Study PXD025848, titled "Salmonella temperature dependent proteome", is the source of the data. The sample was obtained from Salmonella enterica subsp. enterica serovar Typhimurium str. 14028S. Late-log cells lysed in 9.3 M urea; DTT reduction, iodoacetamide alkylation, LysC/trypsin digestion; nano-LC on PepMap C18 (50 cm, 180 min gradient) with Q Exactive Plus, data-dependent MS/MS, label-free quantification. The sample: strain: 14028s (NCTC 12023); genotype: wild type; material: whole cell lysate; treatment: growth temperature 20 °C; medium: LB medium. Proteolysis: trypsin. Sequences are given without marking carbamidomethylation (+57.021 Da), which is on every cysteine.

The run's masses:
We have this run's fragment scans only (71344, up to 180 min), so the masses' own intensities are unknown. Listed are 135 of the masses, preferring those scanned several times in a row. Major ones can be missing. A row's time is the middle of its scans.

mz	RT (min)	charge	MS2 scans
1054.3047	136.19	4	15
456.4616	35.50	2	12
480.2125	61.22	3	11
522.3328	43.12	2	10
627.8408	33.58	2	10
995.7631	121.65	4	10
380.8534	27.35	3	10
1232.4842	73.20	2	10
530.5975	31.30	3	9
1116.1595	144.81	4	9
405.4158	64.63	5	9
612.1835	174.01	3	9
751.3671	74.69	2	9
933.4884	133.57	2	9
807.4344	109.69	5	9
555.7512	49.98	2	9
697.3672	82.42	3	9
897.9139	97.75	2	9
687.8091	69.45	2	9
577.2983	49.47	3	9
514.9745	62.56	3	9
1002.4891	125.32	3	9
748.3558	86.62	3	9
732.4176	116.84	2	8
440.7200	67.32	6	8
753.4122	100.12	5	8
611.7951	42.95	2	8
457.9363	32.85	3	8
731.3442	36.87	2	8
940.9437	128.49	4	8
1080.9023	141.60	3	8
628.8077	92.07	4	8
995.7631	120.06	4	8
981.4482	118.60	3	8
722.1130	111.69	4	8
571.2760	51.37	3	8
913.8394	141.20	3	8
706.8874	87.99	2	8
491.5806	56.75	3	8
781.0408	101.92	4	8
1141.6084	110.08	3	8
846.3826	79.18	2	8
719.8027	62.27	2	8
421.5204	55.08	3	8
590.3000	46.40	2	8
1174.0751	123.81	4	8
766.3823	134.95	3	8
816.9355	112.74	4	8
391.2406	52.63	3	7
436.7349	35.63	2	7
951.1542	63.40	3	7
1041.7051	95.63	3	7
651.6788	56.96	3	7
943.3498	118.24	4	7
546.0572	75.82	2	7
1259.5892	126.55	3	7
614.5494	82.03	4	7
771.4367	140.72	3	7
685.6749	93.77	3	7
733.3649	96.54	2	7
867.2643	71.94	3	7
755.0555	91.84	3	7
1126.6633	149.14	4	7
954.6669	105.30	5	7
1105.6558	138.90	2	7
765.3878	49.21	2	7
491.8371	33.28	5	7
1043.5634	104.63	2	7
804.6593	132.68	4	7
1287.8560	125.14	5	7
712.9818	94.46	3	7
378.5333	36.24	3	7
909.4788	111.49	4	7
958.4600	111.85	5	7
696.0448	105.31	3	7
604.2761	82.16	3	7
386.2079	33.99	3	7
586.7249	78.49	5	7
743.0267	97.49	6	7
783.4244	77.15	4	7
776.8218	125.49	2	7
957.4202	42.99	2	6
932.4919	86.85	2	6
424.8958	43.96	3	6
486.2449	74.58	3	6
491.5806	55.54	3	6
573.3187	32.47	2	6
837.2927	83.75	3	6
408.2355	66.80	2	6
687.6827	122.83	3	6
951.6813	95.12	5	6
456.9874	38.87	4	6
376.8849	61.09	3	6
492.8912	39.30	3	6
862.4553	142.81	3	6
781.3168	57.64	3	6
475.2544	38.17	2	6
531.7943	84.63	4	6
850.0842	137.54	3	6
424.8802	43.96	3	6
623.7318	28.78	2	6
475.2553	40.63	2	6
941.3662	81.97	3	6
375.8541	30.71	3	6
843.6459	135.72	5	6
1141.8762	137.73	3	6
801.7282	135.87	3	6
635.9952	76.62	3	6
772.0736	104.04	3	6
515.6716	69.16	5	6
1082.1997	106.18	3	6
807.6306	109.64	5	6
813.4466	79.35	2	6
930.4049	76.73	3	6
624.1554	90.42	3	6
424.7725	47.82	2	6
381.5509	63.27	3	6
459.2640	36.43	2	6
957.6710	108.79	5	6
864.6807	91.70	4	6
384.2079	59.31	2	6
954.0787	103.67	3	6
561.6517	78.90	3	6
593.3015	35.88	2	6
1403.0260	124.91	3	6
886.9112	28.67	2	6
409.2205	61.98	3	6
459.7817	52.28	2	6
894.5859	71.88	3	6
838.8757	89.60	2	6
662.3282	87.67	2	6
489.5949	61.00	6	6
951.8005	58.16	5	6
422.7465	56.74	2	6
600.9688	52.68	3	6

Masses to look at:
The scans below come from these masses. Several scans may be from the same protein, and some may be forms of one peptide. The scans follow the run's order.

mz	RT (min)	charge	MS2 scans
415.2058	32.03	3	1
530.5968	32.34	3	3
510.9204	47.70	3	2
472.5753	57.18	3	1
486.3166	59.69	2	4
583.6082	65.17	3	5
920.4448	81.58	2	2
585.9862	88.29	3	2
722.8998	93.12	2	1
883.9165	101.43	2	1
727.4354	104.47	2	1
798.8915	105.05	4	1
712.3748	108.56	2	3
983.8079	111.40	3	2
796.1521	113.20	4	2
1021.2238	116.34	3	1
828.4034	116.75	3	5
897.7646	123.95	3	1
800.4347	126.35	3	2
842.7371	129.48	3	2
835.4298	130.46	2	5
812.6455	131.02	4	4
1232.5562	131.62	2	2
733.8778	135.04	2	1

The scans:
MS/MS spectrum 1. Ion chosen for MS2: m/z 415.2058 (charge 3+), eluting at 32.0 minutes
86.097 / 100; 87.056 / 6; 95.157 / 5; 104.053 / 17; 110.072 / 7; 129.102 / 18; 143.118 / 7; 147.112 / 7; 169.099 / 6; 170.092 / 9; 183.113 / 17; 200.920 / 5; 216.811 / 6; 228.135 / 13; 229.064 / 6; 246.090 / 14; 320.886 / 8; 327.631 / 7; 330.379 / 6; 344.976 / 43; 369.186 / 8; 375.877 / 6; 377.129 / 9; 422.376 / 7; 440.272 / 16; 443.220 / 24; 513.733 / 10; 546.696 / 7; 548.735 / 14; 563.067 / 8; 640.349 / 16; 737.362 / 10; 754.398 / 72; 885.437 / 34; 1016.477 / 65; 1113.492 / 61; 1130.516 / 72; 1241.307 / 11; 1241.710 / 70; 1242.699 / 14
Possible sequences: {"LNMMNAEHRK": "near certain"}
What each peak is: 86.097 (imm L/I), 87.056 (imm N), 104.053 (imm M), 110.072 (imm H), 129.102 (y1-H2O), 147.112 (y1), 228.135 (b2), 246.090 (int(NM)), 369.186 (y6-NH3++), 377.129 (int(NMM)), 440.272 (y3), 443.220 (y7++), 640.349 (y5), 737.362 (y6-NH3), 754.398 (y6), 885.437 (y7), 1016.477 (y8), 1113.492 (y9-NH3), 1130.516 (y9)

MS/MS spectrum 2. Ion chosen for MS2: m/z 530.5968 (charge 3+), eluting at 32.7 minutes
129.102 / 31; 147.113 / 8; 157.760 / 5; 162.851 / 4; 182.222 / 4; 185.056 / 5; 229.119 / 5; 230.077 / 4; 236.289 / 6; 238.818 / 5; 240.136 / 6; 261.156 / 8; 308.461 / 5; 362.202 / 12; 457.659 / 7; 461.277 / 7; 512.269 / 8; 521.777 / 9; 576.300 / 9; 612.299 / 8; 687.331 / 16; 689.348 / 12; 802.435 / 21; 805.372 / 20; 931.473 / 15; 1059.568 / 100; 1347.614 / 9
Possible sequences: none found

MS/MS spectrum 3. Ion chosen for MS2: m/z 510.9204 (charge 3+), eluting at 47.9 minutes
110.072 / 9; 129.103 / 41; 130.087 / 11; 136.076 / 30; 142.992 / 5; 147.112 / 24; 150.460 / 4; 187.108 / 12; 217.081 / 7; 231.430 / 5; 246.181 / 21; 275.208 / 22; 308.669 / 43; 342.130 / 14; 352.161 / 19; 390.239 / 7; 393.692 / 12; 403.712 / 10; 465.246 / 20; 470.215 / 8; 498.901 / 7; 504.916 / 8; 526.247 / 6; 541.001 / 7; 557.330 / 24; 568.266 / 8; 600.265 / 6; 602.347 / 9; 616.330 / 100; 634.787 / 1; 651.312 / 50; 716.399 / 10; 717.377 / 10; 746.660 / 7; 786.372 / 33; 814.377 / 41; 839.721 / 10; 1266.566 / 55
Possible sequences: {"DVHIEGYTPEDKK": "near certain"}
What each peak is: 110.072 (imm H), 129.103 (y1-H2O), 130.087 (y1-NH3), 136.076 (imm Y), 147.112 (y1), 187.108 (a2), 275.208 (y2), 308.669 (y5++), 342.130 (int(PED)), 352.161 (b3), 390.239 (y3), 465.246 (b4), 504.916 (precursor-H2O+++), 616.330 (y5), 651.312 (b6), 717.377 (y6), 786.372 (a7), 814.377 (b7)

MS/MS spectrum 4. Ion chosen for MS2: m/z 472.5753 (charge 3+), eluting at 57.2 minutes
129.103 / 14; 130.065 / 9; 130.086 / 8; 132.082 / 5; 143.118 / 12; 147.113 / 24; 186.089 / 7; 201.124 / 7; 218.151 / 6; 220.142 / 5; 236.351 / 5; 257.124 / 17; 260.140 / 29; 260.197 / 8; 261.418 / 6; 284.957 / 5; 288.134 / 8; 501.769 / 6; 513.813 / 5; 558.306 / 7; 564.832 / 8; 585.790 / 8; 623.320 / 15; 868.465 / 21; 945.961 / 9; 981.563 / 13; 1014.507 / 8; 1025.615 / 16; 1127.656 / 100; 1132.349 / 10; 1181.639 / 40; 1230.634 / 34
Possible sequences: {"GQDLDEARALEAK": "very likely"}
What each peak is: 129.103 (y1-H2O), 130.086 (y1-NH3), 147.113 (y1), 186.089 (b2), 201.124 (y2-NH3), 218.151 (y2), 501.769 (y9++), 558.306 (y10++), 1230.634 (y11)

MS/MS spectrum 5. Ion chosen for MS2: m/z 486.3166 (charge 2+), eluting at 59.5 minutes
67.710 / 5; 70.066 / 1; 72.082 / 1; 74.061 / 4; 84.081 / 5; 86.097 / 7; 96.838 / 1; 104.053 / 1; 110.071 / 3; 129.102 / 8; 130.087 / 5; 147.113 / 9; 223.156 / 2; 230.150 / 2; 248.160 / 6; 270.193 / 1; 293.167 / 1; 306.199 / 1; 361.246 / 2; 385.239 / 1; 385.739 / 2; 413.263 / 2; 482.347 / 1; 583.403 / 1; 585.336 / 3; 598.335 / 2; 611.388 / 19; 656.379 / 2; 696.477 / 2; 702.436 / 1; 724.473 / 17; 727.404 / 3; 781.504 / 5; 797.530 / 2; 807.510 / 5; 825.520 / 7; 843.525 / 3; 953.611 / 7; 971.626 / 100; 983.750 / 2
Possible sequences: {"LRVIELTK": "near certain"}
What each peak is: 72.082 (imm V), 74.061 (imm T), 84.081 (imm K-NH3), 86.097 (imm L/I), 129.102 (y1-H2O), 130.087 (y1-NH3), 147.113 (y1), 230.150 (y2-H2O), 248.160 (y2), 270.193 (b2), 306.199 (b5++), 361.246 (y3), 413.263 (b7++), 482.347 (b4), 611.388 (b5), 696.477 (a6), 702.436 (y6), 724.473 (b6), 797.530 (a7), 807.510 (b7-H2O), 825.520 (b7), 971.626 (precursor)

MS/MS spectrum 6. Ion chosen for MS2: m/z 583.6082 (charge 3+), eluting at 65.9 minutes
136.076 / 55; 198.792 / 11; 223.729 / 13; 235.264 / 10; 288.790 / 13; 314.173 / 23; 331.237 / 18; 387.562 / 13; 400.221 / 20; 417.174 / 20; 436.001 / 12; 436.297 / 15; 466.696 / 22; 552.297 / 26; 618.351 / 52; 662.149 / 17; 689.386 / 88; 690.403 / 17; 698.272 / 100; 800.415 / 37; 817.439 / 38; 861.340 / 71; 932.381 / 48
Possible sequences: {"SSHGDVDYAQASAELAK": "very likely"}
What each peak is: 136.076 (imm Y), 314.173 (int(AEL)), 331.237 (y3), 400.221 (y8-H2O++), 466.696 (b9++), 618.351 (y6), 689.386 (y7), 698.272 (b7), 800.415 (y8-NH3), 817.439 (y8), 861.340 (b8), 932.381 (b9)

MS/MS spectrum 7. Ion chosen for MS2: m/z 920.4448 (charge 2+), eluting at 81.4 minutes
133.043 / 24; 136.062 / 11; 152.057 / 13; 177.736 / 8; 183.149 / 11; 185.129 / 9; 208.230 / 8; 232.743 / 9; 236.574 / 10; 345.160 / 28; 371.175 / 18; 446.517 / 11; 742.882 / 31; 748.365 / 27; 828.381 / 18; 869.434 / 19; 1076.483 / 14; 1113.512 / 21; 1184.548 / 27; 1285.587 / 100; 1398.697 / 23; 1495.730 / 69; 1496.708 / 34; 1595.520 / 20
Possible sequences: {"LACPITAEDTSGSLYNK": "very likely"}
What each peak is: 133.043 (imm C(cam)), 185.129 (b2), 345.160 (b3), 371.175 (int(CPI)), 748.365 (y14++), 828.381 (y15++), 869.434 (y8), 1113.512 (y10), 1184.548 (y11), 1285.587 (y12), 1398.697 (y13), 1495.730 (y14)

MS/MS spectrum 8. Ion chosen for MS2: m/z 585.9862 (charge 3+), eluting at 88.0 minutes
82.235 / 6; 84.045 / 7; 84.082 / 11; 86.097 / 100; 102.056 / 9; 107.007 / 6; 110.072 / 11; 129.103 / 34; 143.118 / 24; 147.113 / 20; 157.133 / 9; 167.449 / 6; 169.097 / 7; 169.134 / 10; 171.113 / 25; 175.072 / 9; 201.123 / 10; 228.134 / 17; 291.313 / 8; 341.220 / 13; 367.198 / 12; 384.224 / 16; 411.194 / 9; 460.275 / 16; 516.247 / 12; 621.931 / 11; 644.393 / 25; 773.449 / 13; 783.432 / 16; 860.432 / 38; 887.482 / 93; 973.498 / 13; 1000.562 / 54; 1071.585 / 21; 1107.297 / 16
Possible sequences: no reliable match

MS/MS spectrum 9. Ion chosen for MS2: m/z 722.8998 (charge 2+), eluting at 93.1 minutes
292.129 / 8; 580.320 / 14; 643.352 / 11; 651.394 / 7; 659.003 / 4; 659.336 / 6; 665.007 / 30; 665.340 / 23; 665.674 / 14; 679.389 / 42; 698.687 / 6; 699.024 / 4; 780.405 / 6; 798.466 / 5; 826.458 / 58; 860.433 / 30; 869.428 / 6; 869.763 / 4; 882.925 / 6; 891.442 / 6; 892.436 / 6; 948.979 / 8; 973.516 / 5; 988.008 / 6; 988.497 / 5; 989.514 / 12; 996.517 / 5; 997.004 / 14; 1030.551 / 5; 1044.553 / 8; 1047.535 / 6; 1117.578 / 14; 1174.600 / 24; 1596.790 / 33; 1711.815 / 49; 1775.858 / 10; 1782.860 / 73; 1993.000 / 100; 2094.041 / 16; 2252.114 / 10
Possible sequences: {"STLVALPGTELESK": "very likely"}
What each peak is: 679.389 (y13++), 860.433 (y8), 973.516 (y9), 1044.553 (y10)

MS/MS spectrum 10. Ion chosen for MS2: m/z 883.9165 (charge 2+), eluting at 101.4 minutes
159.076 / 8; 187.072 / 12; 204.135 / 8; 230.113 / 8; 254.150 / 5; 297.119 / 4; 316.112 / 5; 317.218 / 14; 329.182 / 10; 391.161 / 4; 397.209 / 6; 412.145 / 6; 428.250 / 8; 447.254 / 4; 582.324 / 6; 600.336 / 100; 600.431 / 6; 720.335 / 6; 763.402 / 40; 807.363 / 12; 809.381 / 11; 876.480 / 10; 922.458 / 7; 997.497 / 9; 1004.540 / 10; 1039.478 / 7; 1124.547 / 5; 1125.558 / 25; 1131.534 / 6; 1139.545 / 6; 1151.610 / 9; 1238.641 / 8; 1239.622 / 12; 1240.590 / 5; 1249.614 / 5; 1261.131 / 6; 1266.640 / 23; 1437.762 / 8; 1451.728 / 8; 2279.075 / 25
Possible sequences: {"DAEGQDFQLYPGELGK": "near certain"}
What each peak is: 159.076 (a2), 187.072 (b2), 204.135 (y2), 316.112 (b3), 317.218 (y3), 391.161 (int(QDF)), 397.209 (int(PGEL)), 428.250 (y4-H2O), 582.324 (y6-H2O), 600.336 (y6), 763.402 (y7), 876.480 (y8), 1004.540 (y9), 1151.610 (y10), 1249.614 (y11-NH3), 1266.640 (y11), 1451.728 (y13)

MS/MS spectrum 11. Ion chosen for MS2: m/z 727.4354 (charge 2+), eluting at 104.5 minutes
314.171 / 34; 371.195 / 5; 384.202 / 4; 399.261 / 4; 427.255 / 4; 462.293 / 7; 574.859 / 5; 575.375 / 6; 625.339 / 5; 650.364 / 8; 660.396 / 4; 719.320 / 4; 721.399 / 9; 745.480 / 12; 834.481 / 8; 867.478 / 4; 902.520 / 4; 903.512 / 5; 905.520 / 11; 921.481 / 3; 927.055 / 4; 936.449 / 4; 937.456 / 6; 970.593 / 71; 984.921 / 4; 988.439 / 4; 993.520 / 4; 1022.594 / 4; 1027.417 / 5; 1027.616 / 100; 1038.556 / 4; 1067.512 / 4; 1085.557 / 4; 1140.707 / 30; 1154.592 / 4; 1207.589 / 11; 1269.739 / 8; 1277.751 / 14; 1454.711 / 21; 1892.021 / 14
Possible sequences: {"LAELGPQGLITTLK": "near certain"}
What each peak is: 314.171 (b3), 371.195 (int(AELG)), 399.261 (a4), 427.255 (b4), 462.293 (y4), 575.375 (y5), 745.480 (y7), 970.593 (y9), 1027.616 (y10), 1140.707 (y11), 1269.739 (y12)
Further peaks fit a co-eluting peptide: RGVLKPGVELVEPTSGNTGIALAYVAAAR, charge 4, m/z 728.16; its peaks: 650.364 (y6), 721.399 (y7), 834.481 (y8), 905.520 (y9), 1277.751 (b12), 1892.021 (b19)

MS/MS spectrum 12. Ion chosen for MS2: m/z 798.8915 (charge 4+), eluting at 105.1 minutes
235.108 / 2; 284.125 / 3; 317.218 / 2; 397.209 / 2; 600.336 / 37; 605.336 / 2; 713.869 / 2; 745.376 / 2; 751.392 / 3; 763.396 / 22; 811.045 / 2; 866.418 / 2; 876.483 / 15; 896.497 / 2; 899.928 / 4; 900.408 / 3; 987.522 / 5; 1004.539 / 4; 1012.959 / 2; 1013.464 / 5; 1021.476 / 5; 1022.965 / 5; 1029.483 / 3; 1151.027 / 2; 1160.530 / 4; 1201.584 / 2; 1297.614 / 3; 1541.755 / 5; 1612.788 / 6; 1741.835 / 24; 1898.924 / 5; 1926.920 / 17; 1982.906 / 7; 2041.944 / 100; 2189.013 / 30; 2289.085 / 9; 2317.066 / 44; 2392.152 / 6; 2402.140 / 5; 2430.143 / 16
Compared with scan 10, this peptide measures about 1425.72 Da heavier. The peaks in common include that scan's y3, y6, y7, y8 and y9. Moved by the same mass: scan 10's b2 to 1612.788 (b13 here), b3 to 1741.835 (b14 here).
Possible sequences: {"SRTIFCTYLQRDAEGQDFQLYPGELGK": "near certain"}
What each peak is: 284.125 (int(PGE)), 317.218 (y3), 397.209 (int(PGEL)), 600.336 (y6), 605.336 (b5), 713.869 (b11++), 763.396 (y7), 866.418 (b7), 876.483 (y8), 899.928 (b15++), 987.522 (y9-NH3), 1004.539 (y9), 1012.959 (b17-NH3++), 1013.464 (b17-NH3++ M+1), 1021.476 (b17++), 1029.483 (b8), 1541.755 (b12), 1612.788 (b13), 1741.835 (b14), 1898.924 (a16), 1926.920 (b16), 2041.944 (b17), 2189.013 (b18), 2289.085 (a19), 2317.066 (b19), 2430.143 (b20)

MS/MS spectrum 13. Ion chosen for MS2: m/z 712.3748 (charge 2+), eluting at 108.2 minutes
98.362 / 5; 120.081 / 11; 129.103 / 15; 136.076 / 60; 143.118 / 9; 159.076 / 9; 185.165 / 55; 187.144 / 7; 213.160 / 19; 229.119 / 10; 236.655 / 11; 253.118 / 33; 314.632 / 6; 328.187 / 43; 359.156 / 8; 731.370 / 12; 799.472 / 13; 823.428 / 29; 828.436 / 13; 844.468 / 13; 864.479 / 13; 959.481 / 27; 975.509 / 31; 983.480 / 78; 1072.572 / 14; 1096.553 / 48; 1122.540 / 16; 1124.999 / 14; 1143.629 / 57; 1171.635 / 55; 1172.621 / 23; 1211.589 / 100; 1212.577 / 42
Possible sequences: {"VLDICARFPVYA": "near certain"}
What each peak is: 120.081 (imm F), 136.076 (imm Y), 185.165 (a2), 213.160 (b2), 229.119 (int(LD)), 253.118 (y2), 328.187 (b3), 828.436 (b7), 975.509 (b8), 983.480 (y8), 1072.572 (b9), 1096.553 (y9), 1143.629 (a10), 1171.635 (b10), 1211.589 (y10)

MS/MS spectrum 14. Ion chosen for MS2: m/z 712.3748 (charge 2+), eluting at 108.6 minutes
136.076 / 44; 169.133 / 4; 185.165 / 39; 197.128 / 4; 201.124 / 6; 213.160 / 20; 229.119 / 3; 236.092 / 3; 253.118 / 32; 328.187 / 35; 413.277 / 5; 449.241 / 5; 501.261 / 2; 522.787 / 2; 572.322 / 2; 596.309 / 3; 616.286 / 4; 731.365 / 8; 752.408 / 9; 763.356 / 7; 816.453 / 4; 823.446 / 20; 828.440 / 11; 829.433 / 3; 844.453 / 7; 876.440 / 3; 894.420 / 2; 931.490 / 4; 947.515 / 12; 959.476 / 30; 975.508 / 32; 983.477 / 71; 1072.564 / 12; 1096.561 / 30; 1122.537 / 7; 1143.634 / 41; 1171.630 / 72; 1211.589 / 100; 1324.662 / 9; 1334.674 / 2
The same precursor as scan 13 and at about the same time. Recurring here: that scan's b7, b8, b9, b10, y2, y8, y9 and y10.
Possible sequences: {"VLDICARFPVYA": "near certain"}
What each peak is: 136.076 (imm Y), 169.133 (int(PV-CO)), 185.165 (a2), 197.128 (int(PV)), 201.124 (int(LD-CO)), 213.160 (b2), 229.119 (int(LD)), 253.118 (y2), 328.187 (b3), 449.241 (y4), 501.261 (int(ICAR)), 596.309 (y5), 752.408 (y6), 823.446 (y7), 828.440 (b7), 947.515 (a8), 975.508 (b8), 983.477 (y8), 1072.564 (b9), 1096.561 (y9), 1143.634 (a10), 1171.630 (b10), 1211.589 (y10), 1324.662 (y11)

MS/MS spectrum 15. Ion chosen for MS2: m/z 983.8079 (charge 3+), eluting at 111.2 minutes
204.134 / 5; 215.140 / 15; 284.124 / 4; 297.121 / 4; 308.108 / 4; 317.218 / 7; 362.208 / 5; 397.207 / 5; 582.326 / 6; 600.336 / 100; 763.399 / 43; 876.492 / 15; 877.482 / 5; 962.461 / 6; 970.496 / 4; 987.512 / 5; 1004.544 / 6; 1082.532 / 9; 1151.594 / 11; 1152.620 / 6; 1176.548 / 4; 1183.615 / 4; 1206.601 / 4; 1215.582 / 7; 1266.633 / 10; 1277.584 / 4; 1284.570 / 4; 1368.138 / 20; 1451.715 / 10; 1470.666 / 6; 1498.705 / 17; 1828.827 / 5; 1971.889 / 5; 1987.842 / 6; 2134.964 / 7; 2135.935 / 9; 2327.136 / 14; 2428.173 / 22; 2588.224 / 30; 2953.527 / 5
Compared with scan 12, the neutral mass is about 243.14 Da lighter. Shared peaks include scan 12's y3, y6, y7, y8 and y9. Shifted by that mass: scan 12's b5 to 362.208 (b3 here), b14 to 1498.705 (b12 here).
Possible sequences: {"TIFCTYLQRDAEGQDFQLYPGELGK": "near certain"}
What each peak is: 204.134 (y2), 215.140 (b2), 284.124 (int(PGE)), 308.108 (int(FC)), 317.218 (y3), 362.208 (b3), 397.207 (int(PGEL)), 582.326 (y6-H2O), 600.336 (y6), 763.399 (y7), 876.492 (y8), 987.512 (y9-NH3), 1004.544 (y9), 1082.532 (y19++), 1151.594 (y10), 1266.633 (y11), 1368.138 (y23++), 1451.715 (y13), 1498.705 (b12), 2327.136 (y20), 2428.173 (y21), 2588.224 (y22)

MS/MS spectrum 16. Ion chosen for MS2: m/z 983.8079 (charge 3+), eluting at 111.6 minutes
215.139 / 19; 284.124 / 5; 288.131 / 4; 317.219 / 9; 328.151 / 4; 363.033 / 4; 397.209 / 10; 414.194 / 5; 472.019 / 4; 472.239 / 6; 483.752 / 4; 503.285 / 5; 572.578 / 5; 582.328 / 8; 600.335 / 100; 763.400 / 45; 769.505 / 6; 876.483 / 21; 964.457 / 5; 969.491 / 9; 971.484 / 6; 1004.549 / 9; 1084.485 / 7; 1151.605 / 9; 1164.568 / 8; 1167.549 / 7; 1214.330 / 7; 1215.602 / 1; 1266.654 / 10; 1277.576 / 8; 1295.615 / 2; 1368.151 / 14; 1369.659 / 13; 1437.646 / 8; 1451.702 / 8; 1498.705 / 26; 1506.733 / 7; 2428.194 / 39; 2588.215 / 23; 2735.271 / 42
Same precursor as scan 15 and at about the same time. Recurring here: that scan's y8, y9, y10, y11, y13, y21, y22 and y23++.
Possible sequences: {"TIFCTYLQRDAEGQDFQLYPGELGK": "near certain"}
What each peak is: 215.139 (b2), 284.124 (int(PGE)), 317.219 (y3), 397.209 (int(PGEL)), 503.285 (y5), 582.328 (y6-H2O), 600.335 (y6), 763.400 (y7), 876.483 (y8), 1004.549 (y9), 1151.605 (y10), 1266.654 (y11), 1368.151 (y23++), 1369.659 (b11), 1451.702 (y13), 1498.705 (b12), 2428.194 (y21), 2588.215 (y22), 2735.271 (y23)

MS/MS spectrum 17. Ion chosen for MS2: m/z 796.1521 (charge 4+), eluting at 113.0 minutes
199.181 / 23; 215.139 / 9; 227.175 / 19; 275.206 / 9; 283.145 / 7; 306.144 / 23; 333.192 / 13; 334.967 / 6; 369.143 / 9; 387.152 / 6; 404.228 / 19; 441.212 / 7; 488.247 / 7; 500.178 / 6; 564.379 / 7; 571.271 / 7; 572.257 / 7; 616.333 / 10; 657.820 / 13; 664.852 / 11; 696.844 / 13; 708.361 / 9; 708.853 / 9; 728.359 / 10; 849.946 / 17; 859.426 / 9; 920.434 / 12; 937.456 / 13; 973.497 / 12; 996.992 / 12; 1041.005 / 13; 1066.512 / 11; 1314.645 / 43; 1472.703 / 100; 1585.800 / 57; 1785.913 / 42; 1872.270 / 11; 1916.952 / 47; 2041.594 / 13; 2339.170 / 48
Possible sequences: {"LLEQEMVSFLFEGKDVHIEGYTPEDKK": "very likely"}
What each peak is: 199.181 (a2), 227.175 (b2), 275.206 (y2), 387.152 (int(EQE)), 616.333 (y5), 708.361 (y12++), 920.434 (y8-NH3), 937.456 (y8), 1066.512 (y9), 2339.170 (y20)
Further peaks fit a co-eluting peptide: TGFYMSLIGTPDEQRVADAWK, charge 3, m/z 795.72; its peaks: 306.144 (b3), 333.192 (y2), 404.228 (y3), 1314.645 (y11), 1472.703 (y13), 1585.800 (y14), 1785.913 (y16), 1916.952 (y17)

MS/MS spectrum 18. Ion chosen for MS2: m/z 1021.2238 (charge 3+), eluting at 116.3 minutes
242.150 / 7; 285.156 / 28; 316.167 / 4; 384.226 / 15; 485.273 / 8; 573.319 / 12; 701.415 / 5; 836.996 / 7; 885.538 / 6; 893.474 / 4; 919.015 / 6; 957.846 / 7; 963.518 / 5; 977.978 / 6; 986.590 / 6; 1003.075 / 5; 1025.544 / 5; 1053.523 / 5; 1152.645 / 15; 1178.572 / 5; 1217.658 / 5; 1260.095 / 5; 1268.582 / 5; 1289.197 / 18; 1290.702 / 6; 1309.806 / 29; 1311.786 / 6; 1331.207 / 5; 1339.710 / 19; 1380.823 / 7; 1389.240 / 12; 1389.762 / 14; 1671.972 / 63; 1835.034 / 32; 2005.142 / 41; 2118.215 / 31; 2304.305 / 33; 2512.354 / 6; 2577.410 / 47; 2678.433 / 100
Possible sequences: {"[+43.0058]-IQVTGSEGELGIYPGHAPLLTAIKPGMIR": "very likely"}
What each peak is: 285.156 (b2), 384.226 (b3), 485.273 (b4), 573.319 (y5), 701.415 (y6), 885.538 (y8), 986.590 (y9), 1003.075 (y19++), 1152.645 (y22++), 1289.197 (y25++), 1309.806 (y12), 1331.207 (y26-NH3++), 1339.710 (y26++), 1380.823 (y13), 1389.240 (y27++), 1671.972 (y16), 1835.034 (y17), 2005.142 (y19), 2118.215 (y20), 2304.305 (y22), 2577.410 (y25), 2678.433 (y26)

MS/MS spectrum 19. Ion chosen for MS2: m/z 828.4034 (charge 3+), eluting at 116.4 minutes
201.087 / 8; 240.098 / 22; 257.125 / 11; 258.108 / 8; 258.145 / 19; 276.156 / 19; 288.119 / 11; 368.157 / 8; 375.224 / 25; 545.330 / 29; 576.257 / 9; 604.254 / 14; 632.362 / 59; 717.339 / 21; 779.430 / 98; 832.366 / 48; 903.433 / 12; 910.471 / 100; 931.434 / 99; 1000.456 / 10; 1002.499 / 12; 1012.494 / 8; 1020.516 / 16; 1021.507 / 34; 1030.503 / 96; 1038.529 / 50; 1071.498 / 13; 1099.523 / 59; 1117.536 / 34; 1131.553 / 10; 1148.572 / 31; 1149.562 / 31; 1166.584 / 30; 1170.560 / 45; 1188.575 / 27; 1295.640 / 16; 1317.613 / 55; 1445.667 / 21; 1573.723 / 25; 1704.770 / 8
Possible sequences: {"AMTYHLDVVSAEQQMFSGLVEK": "near certain"}
What each peak is: 201.087 (int(AE)), 240.098 (int(EQ-H2O)), 257.125 (int(QQ)), 258.108 (int(EQ)), 258.145 (y2-H2O), 276.156 (y2), 288.119 (int(SAE)), 375.224 (y3), 545.330 (y5), 576.257 (a5), 604.254 (b5), 632.362 (y6), 717.339 (b6), 779.430 (y7), 832.366 (b7), 903.433 (a8), 910.471 (y8), 931.434 (b8), 1012.494 (b9-H2O), 1020.516 (y9-H2O), 1021.507 (y9-NH3), 1030.503 (b9), 1038.529 (y9), 1099.523 (b10-H2O), 1117.536 (b10), 1148.572 (y10-H2O), 1149.562 (y10-NH3), 1166.584 (y10), 1170.560 (b11-H2O), 1188.575 (b11), 1295.640 (y11), 1317.613 (b12), 1445.667 (b13), 1573.723 (b14), 1704.770 (b15)

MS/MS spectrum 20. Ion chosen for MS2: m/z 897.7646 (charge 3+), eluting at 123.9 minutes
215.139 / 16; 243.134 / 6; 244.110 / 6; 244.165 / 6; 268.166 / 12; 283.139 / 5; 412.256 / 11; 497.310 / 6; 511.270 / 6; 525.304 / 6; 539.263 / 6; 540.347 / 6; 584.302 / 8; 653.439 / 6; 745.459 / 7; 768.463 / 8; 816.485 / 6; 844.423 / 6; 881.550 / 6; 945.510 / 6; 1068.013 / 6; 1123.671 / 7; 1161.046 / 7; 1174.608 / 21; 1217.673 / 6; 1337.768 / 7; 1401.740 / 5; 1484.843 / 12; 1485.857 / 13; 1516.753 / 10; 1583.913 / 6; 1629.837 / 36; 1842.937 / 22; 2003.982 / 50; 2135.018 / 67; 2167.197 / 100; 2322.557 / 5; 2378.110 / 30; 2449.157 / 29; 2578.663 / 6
Possible sequences: {"ELAGWMCDVLDNINDEATIERVK": "near certain"}
What each peak is: 215.139 (a2), 243.134 (b2), 244.110 (int(GW)), 539.263 (b5-H2O), 745.459 (y6), 816.485 (y7), 1068.013 (y18++), 1161.046 (y19++), 1174.608 (y10), 1401.740 (y12), 1516.753 (y13), 1629.837 (y14), 2003.982 (y17), 2135.018 (y18), 2378.110 (y20), 2449.157 (y21)
Further peaks fit a co-eluting peptide: TGVPGIPANSTLVFDVELLDIKPAPK, charge 3, m/z 897.84; its peaks: 244.165 (y2), 412.256 (y4), 525.304 (b6), 540.347 (y5), 653.439 (y6), 768.463 (y7), 881.550 (y8), 1123.671 (y10), 1337.768 (y12), 1484.843 (y13), 1583.913 (y14), 2167.197 (y20)

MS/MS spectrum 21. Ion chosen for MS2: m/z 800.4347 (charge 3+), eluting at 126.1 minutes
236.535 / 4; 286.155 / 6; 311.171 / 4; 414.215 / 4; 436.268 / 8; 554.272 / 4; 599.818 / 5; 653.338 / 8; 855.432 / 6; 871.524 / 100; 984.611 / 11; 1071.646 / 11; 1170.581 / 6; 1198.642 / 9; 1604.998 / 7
Possible sequences: {"VWQASVIEDATQSLPGTILAATK": "toss-up"}
What each peak is: 286.155 (b2), 414.215 (b3), 436.268 (y9++), 554.272 (b5-H2O), 653.338 (b6-H2O), 871.524 (y9), 984.611 (y10), 1071.646 (y11)

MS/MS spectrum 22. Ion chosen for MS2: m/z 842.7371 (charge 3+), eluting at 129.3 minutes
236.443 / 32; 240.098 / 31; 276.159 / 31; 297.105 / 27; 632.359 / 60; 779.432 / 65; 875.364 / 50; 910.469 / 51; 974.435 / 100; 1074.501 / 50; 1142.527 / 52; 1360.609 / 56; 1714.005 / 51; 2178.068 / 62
Possible sequences: {"[+43.0058]-AMTYHLDVVSAEQQMFSGLVEK": "long shot"}
What each peak is: 276.159 (y2), 632.359 (y6), 779.432 (y7), 875.364 (b7), 910.469 (y8), 974.435 (b8), 1142.527 (b10-H2O), 1360.609 (b12)

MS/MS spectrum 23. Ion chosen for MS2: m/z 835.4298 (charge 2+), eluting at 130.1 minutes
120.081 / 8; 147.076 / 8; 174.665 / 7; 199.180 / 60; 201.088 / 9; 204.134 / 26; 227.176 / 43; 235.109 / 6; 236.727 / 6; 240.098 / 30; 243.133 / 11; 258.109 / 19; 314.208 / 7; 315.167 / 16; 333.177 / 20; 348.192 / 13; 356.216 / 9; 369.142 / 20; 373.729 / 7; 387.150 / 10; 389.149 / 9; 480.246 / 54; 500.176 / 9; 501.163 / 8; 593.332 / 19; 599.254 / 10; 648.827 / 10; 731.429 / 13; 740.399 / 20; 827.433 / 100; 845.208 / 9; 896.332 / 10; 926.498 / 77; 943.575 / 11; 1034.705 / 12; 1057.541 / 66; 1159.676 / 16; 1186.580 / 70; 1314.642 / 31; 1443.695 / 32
Possible sequences: {"LLEQEMVSFLFEGK": "near certain"}
What each peak is: 120.081 (imm F), 199.180 (a2), 204.134 (y2), 227.176 (b2), 235.109 (int(SF)), 240.098 (int(EQ-H2O)), 243.133 (int(LE)), 258.109 (int(EQ)), 315.167 (y3-H2O), 333.177 (y3), 348.192 (int(SFL)), 356.216 (b3), 369.142 (int(EQE-H2O)), 387.150 (int(EQE)), 389.149 (int(QEM)), 480.246 (y4), 593.332 (y5), 648.827 (y11-H2O++), 740.399 (y6), 827.433 (y7), 926.498 (y8), 1057.541 (y9), 1186.580 (y10), 1314.642 (y11), 1443.695 (y12)

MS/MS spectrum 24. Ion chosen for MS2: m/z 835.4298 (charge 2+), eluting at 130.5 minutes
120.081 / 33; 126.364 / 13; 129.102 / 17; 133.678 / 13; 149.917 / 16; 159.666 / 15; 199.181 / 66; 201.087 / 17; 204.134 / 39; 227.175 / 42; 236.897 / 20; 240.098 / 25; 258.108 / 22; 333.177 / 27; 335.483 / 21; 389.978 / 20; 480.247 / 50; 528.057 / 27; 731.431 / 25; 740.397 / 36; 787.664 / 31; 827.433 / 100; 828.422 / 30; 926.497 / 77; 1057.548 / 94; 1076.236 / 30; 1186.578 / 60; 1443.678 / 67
Same precursor as scan 23 and at about the same time. Shared peaks include that scan's y3, y4, y6, y7, y8, y9, y10 and y12.
Possible sequences: {"LLEQEMVSFLFEGK": "near certain"}
What each peak is: 120.081 (imm F), 129.102 (y1-H2O), 199.181 (a2), 204.134 (y2), 227.175 (b2), 240.098 (int(EQ-H2O)), 258.108 (int(EQ)), 333.177 (y3), 480.247 (y4), 740.397 (y6), 827.433 (y7), 926.497 (y8), 1057.548 (y9), 1186.578 (y10), 1443.678 (y12)

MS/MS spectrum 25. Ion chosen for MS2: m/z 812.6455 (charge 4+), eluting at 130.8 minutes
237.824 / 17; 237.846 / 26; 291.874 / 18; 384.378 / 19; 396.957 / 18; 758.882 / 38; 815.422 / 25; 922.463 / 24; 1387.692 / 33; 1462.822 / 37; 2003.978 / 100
Possible sequences: {"EAEVKELAGWMCDVLDNINDEATIERVK": "toss-up"}
What each peak is: 758.882 (y13++), 815.422 (y14++), 922.463 (y16++), 2003.978 (y17)

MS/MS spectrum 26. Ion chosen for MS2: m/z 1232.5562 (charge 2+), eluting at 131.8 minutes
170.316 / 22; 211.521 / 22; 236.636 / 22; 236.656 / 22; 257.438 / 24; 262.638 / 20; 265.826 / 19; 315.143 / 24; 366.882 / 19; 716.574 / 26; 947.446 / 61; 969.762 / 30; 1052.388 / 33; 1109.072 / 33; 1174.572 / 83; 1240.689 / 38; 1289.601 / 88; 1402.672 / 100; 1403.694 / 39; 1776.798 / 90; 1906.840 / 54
Against scan 20, the neutral mass is about 227.17 Da lighter. Shifted by that mass: that scan's y10 to 947.446 (y8 here), y12 to 1174.572 (y10 here), y13 to 1289.601 (y11 here), y14 to 1402.672 (y12 here), y17 to 1776.798 (y15 here).
Possible sequences: {"ELAGWMCDVLDNINDEATIER": "very likely"}
What each peak is: 315.143 (int(AGW)), 947.446 (y8), 1174.572 (y10), 1289.601 (y11), 1402.672 (y12), 1776.798 (y15)

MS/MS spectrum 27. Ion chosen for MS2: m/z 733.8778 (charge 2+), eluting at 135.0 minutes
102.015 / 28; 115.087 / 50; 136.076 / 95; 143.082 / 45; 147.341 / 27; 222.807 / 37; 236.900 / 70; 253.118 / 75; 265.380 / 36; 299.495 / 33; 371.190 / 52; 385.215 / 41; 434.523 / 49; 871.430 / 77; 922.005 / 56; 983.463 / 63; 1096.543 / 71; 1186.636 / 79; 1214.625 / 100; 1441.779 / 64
Possible sequences: {"[+43.0058]-VLDICARFPVYA": "toss-up"}
What each peak is: 115.087 (a1), 136.076 (imm Y), 143.082 (b1), 253.118 (y2), 371.190 (b3), 871.430 (b7), 983.463 (y8), 1096.543 (y9), 1186.636 (a10), 1214.625 (b10)

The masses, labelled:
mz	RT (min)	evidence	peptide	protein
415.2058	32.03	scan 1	LNMMNAEHRK	yggX
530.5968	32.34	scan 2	not assigned	-
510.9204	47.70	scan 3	DVHIEGYTPEDKK	yggX
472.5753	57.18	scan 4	GQDLDEARALEAK	atpC
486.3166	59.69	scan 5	LRVIELTK	atpC
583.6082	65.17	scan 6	SSHGDVDYAQASAELAK	atpC
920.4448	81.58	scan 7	LACPITAEDTSGSLYNK	fmt
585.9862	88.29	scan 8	not assigned	-
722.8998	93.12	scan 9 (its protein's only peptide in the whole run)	STLVALPGTELESK	otsB (rests on one peptide)
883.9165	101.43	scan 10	DAEGQDFQLYPGELGK	yggX
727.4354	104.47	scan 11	LAELGPQGLITTLK	fmt
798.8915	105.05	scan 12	SRTIFCTYLQRDAEGQDFQLYPGELGK	yggX
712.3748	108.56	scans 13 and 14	VLDICARFPVYA	glyA
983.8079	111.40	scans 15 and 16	TIFCTYLQRDAEGQDFQLYPGELGK	yggX
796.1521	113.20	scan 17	LLEQEMVSFLFEGKDVHIEGYTPEDKK	yggX
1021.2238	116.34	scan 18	[+43.0058]-IQVTGSEGELGIYPGHAPLLTAIKPGMIR	atpC
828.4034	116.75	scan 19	AMTYHLDVVSAEQQMFSGLVEK	atpC
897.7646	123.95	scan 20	ELAGWMCDVLDNINDEATIERVK	glyA
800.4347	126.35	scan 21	VWQASVIEDATQSLPGTILAATK (uncertain)	fmt, if the peptide is right
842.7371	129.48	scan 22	[+43.0058]-AMTYHLDVVSAEQQMFSGLVEK (only a guess)	atpC, if the peptide is right
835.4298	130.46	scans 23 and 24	LLEQEMVSFLFEGK	yggX
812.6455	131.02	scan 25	EAEVKELAGWMCDVLDNINDEATIERVK (uncertain)	glyA, if the peptide is right
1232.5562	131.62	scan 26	ELAGWMCDVLDNINDEATIER	glyA
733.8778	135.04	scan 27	[+43.0058]-VLDICARFPVYA (only a guess)	glyA, if the peptide is right

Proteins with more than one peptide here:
- Scans 1, 3, 10, 12, 15, 16, 17, 23 and 24: 7 peptides of Probable Fe(2+)-trafficking protein (yggX, P67617). These scans cover residues 2-28 and 55-91 of its 91 residues.
- Scans 4, 5, 6, 18 and 19: 5 peptides of ATP synthase epsilon chain (atpC, P0A1B7). These scans cover residues 2-52, 87-99, 108-124 and 129-136 of its 139 residues. Scan 22 may belong here too.
- Scans 7 and 11: 2 peptides of Methionyl-tRNA formyltransferase (fmt, Q8ZLM6). These scans cover residues 155-185 of its 315 residues. Scan 21 may belong here too.
- Scans 13, 14, 20 and 26: 3 peptides of Serine hydroxymethyltransferase (glyA, P0A2E1). These scans cover residues 381-403 and 406-417 of its 417 residues. Scans 25 and 27 may belong here too.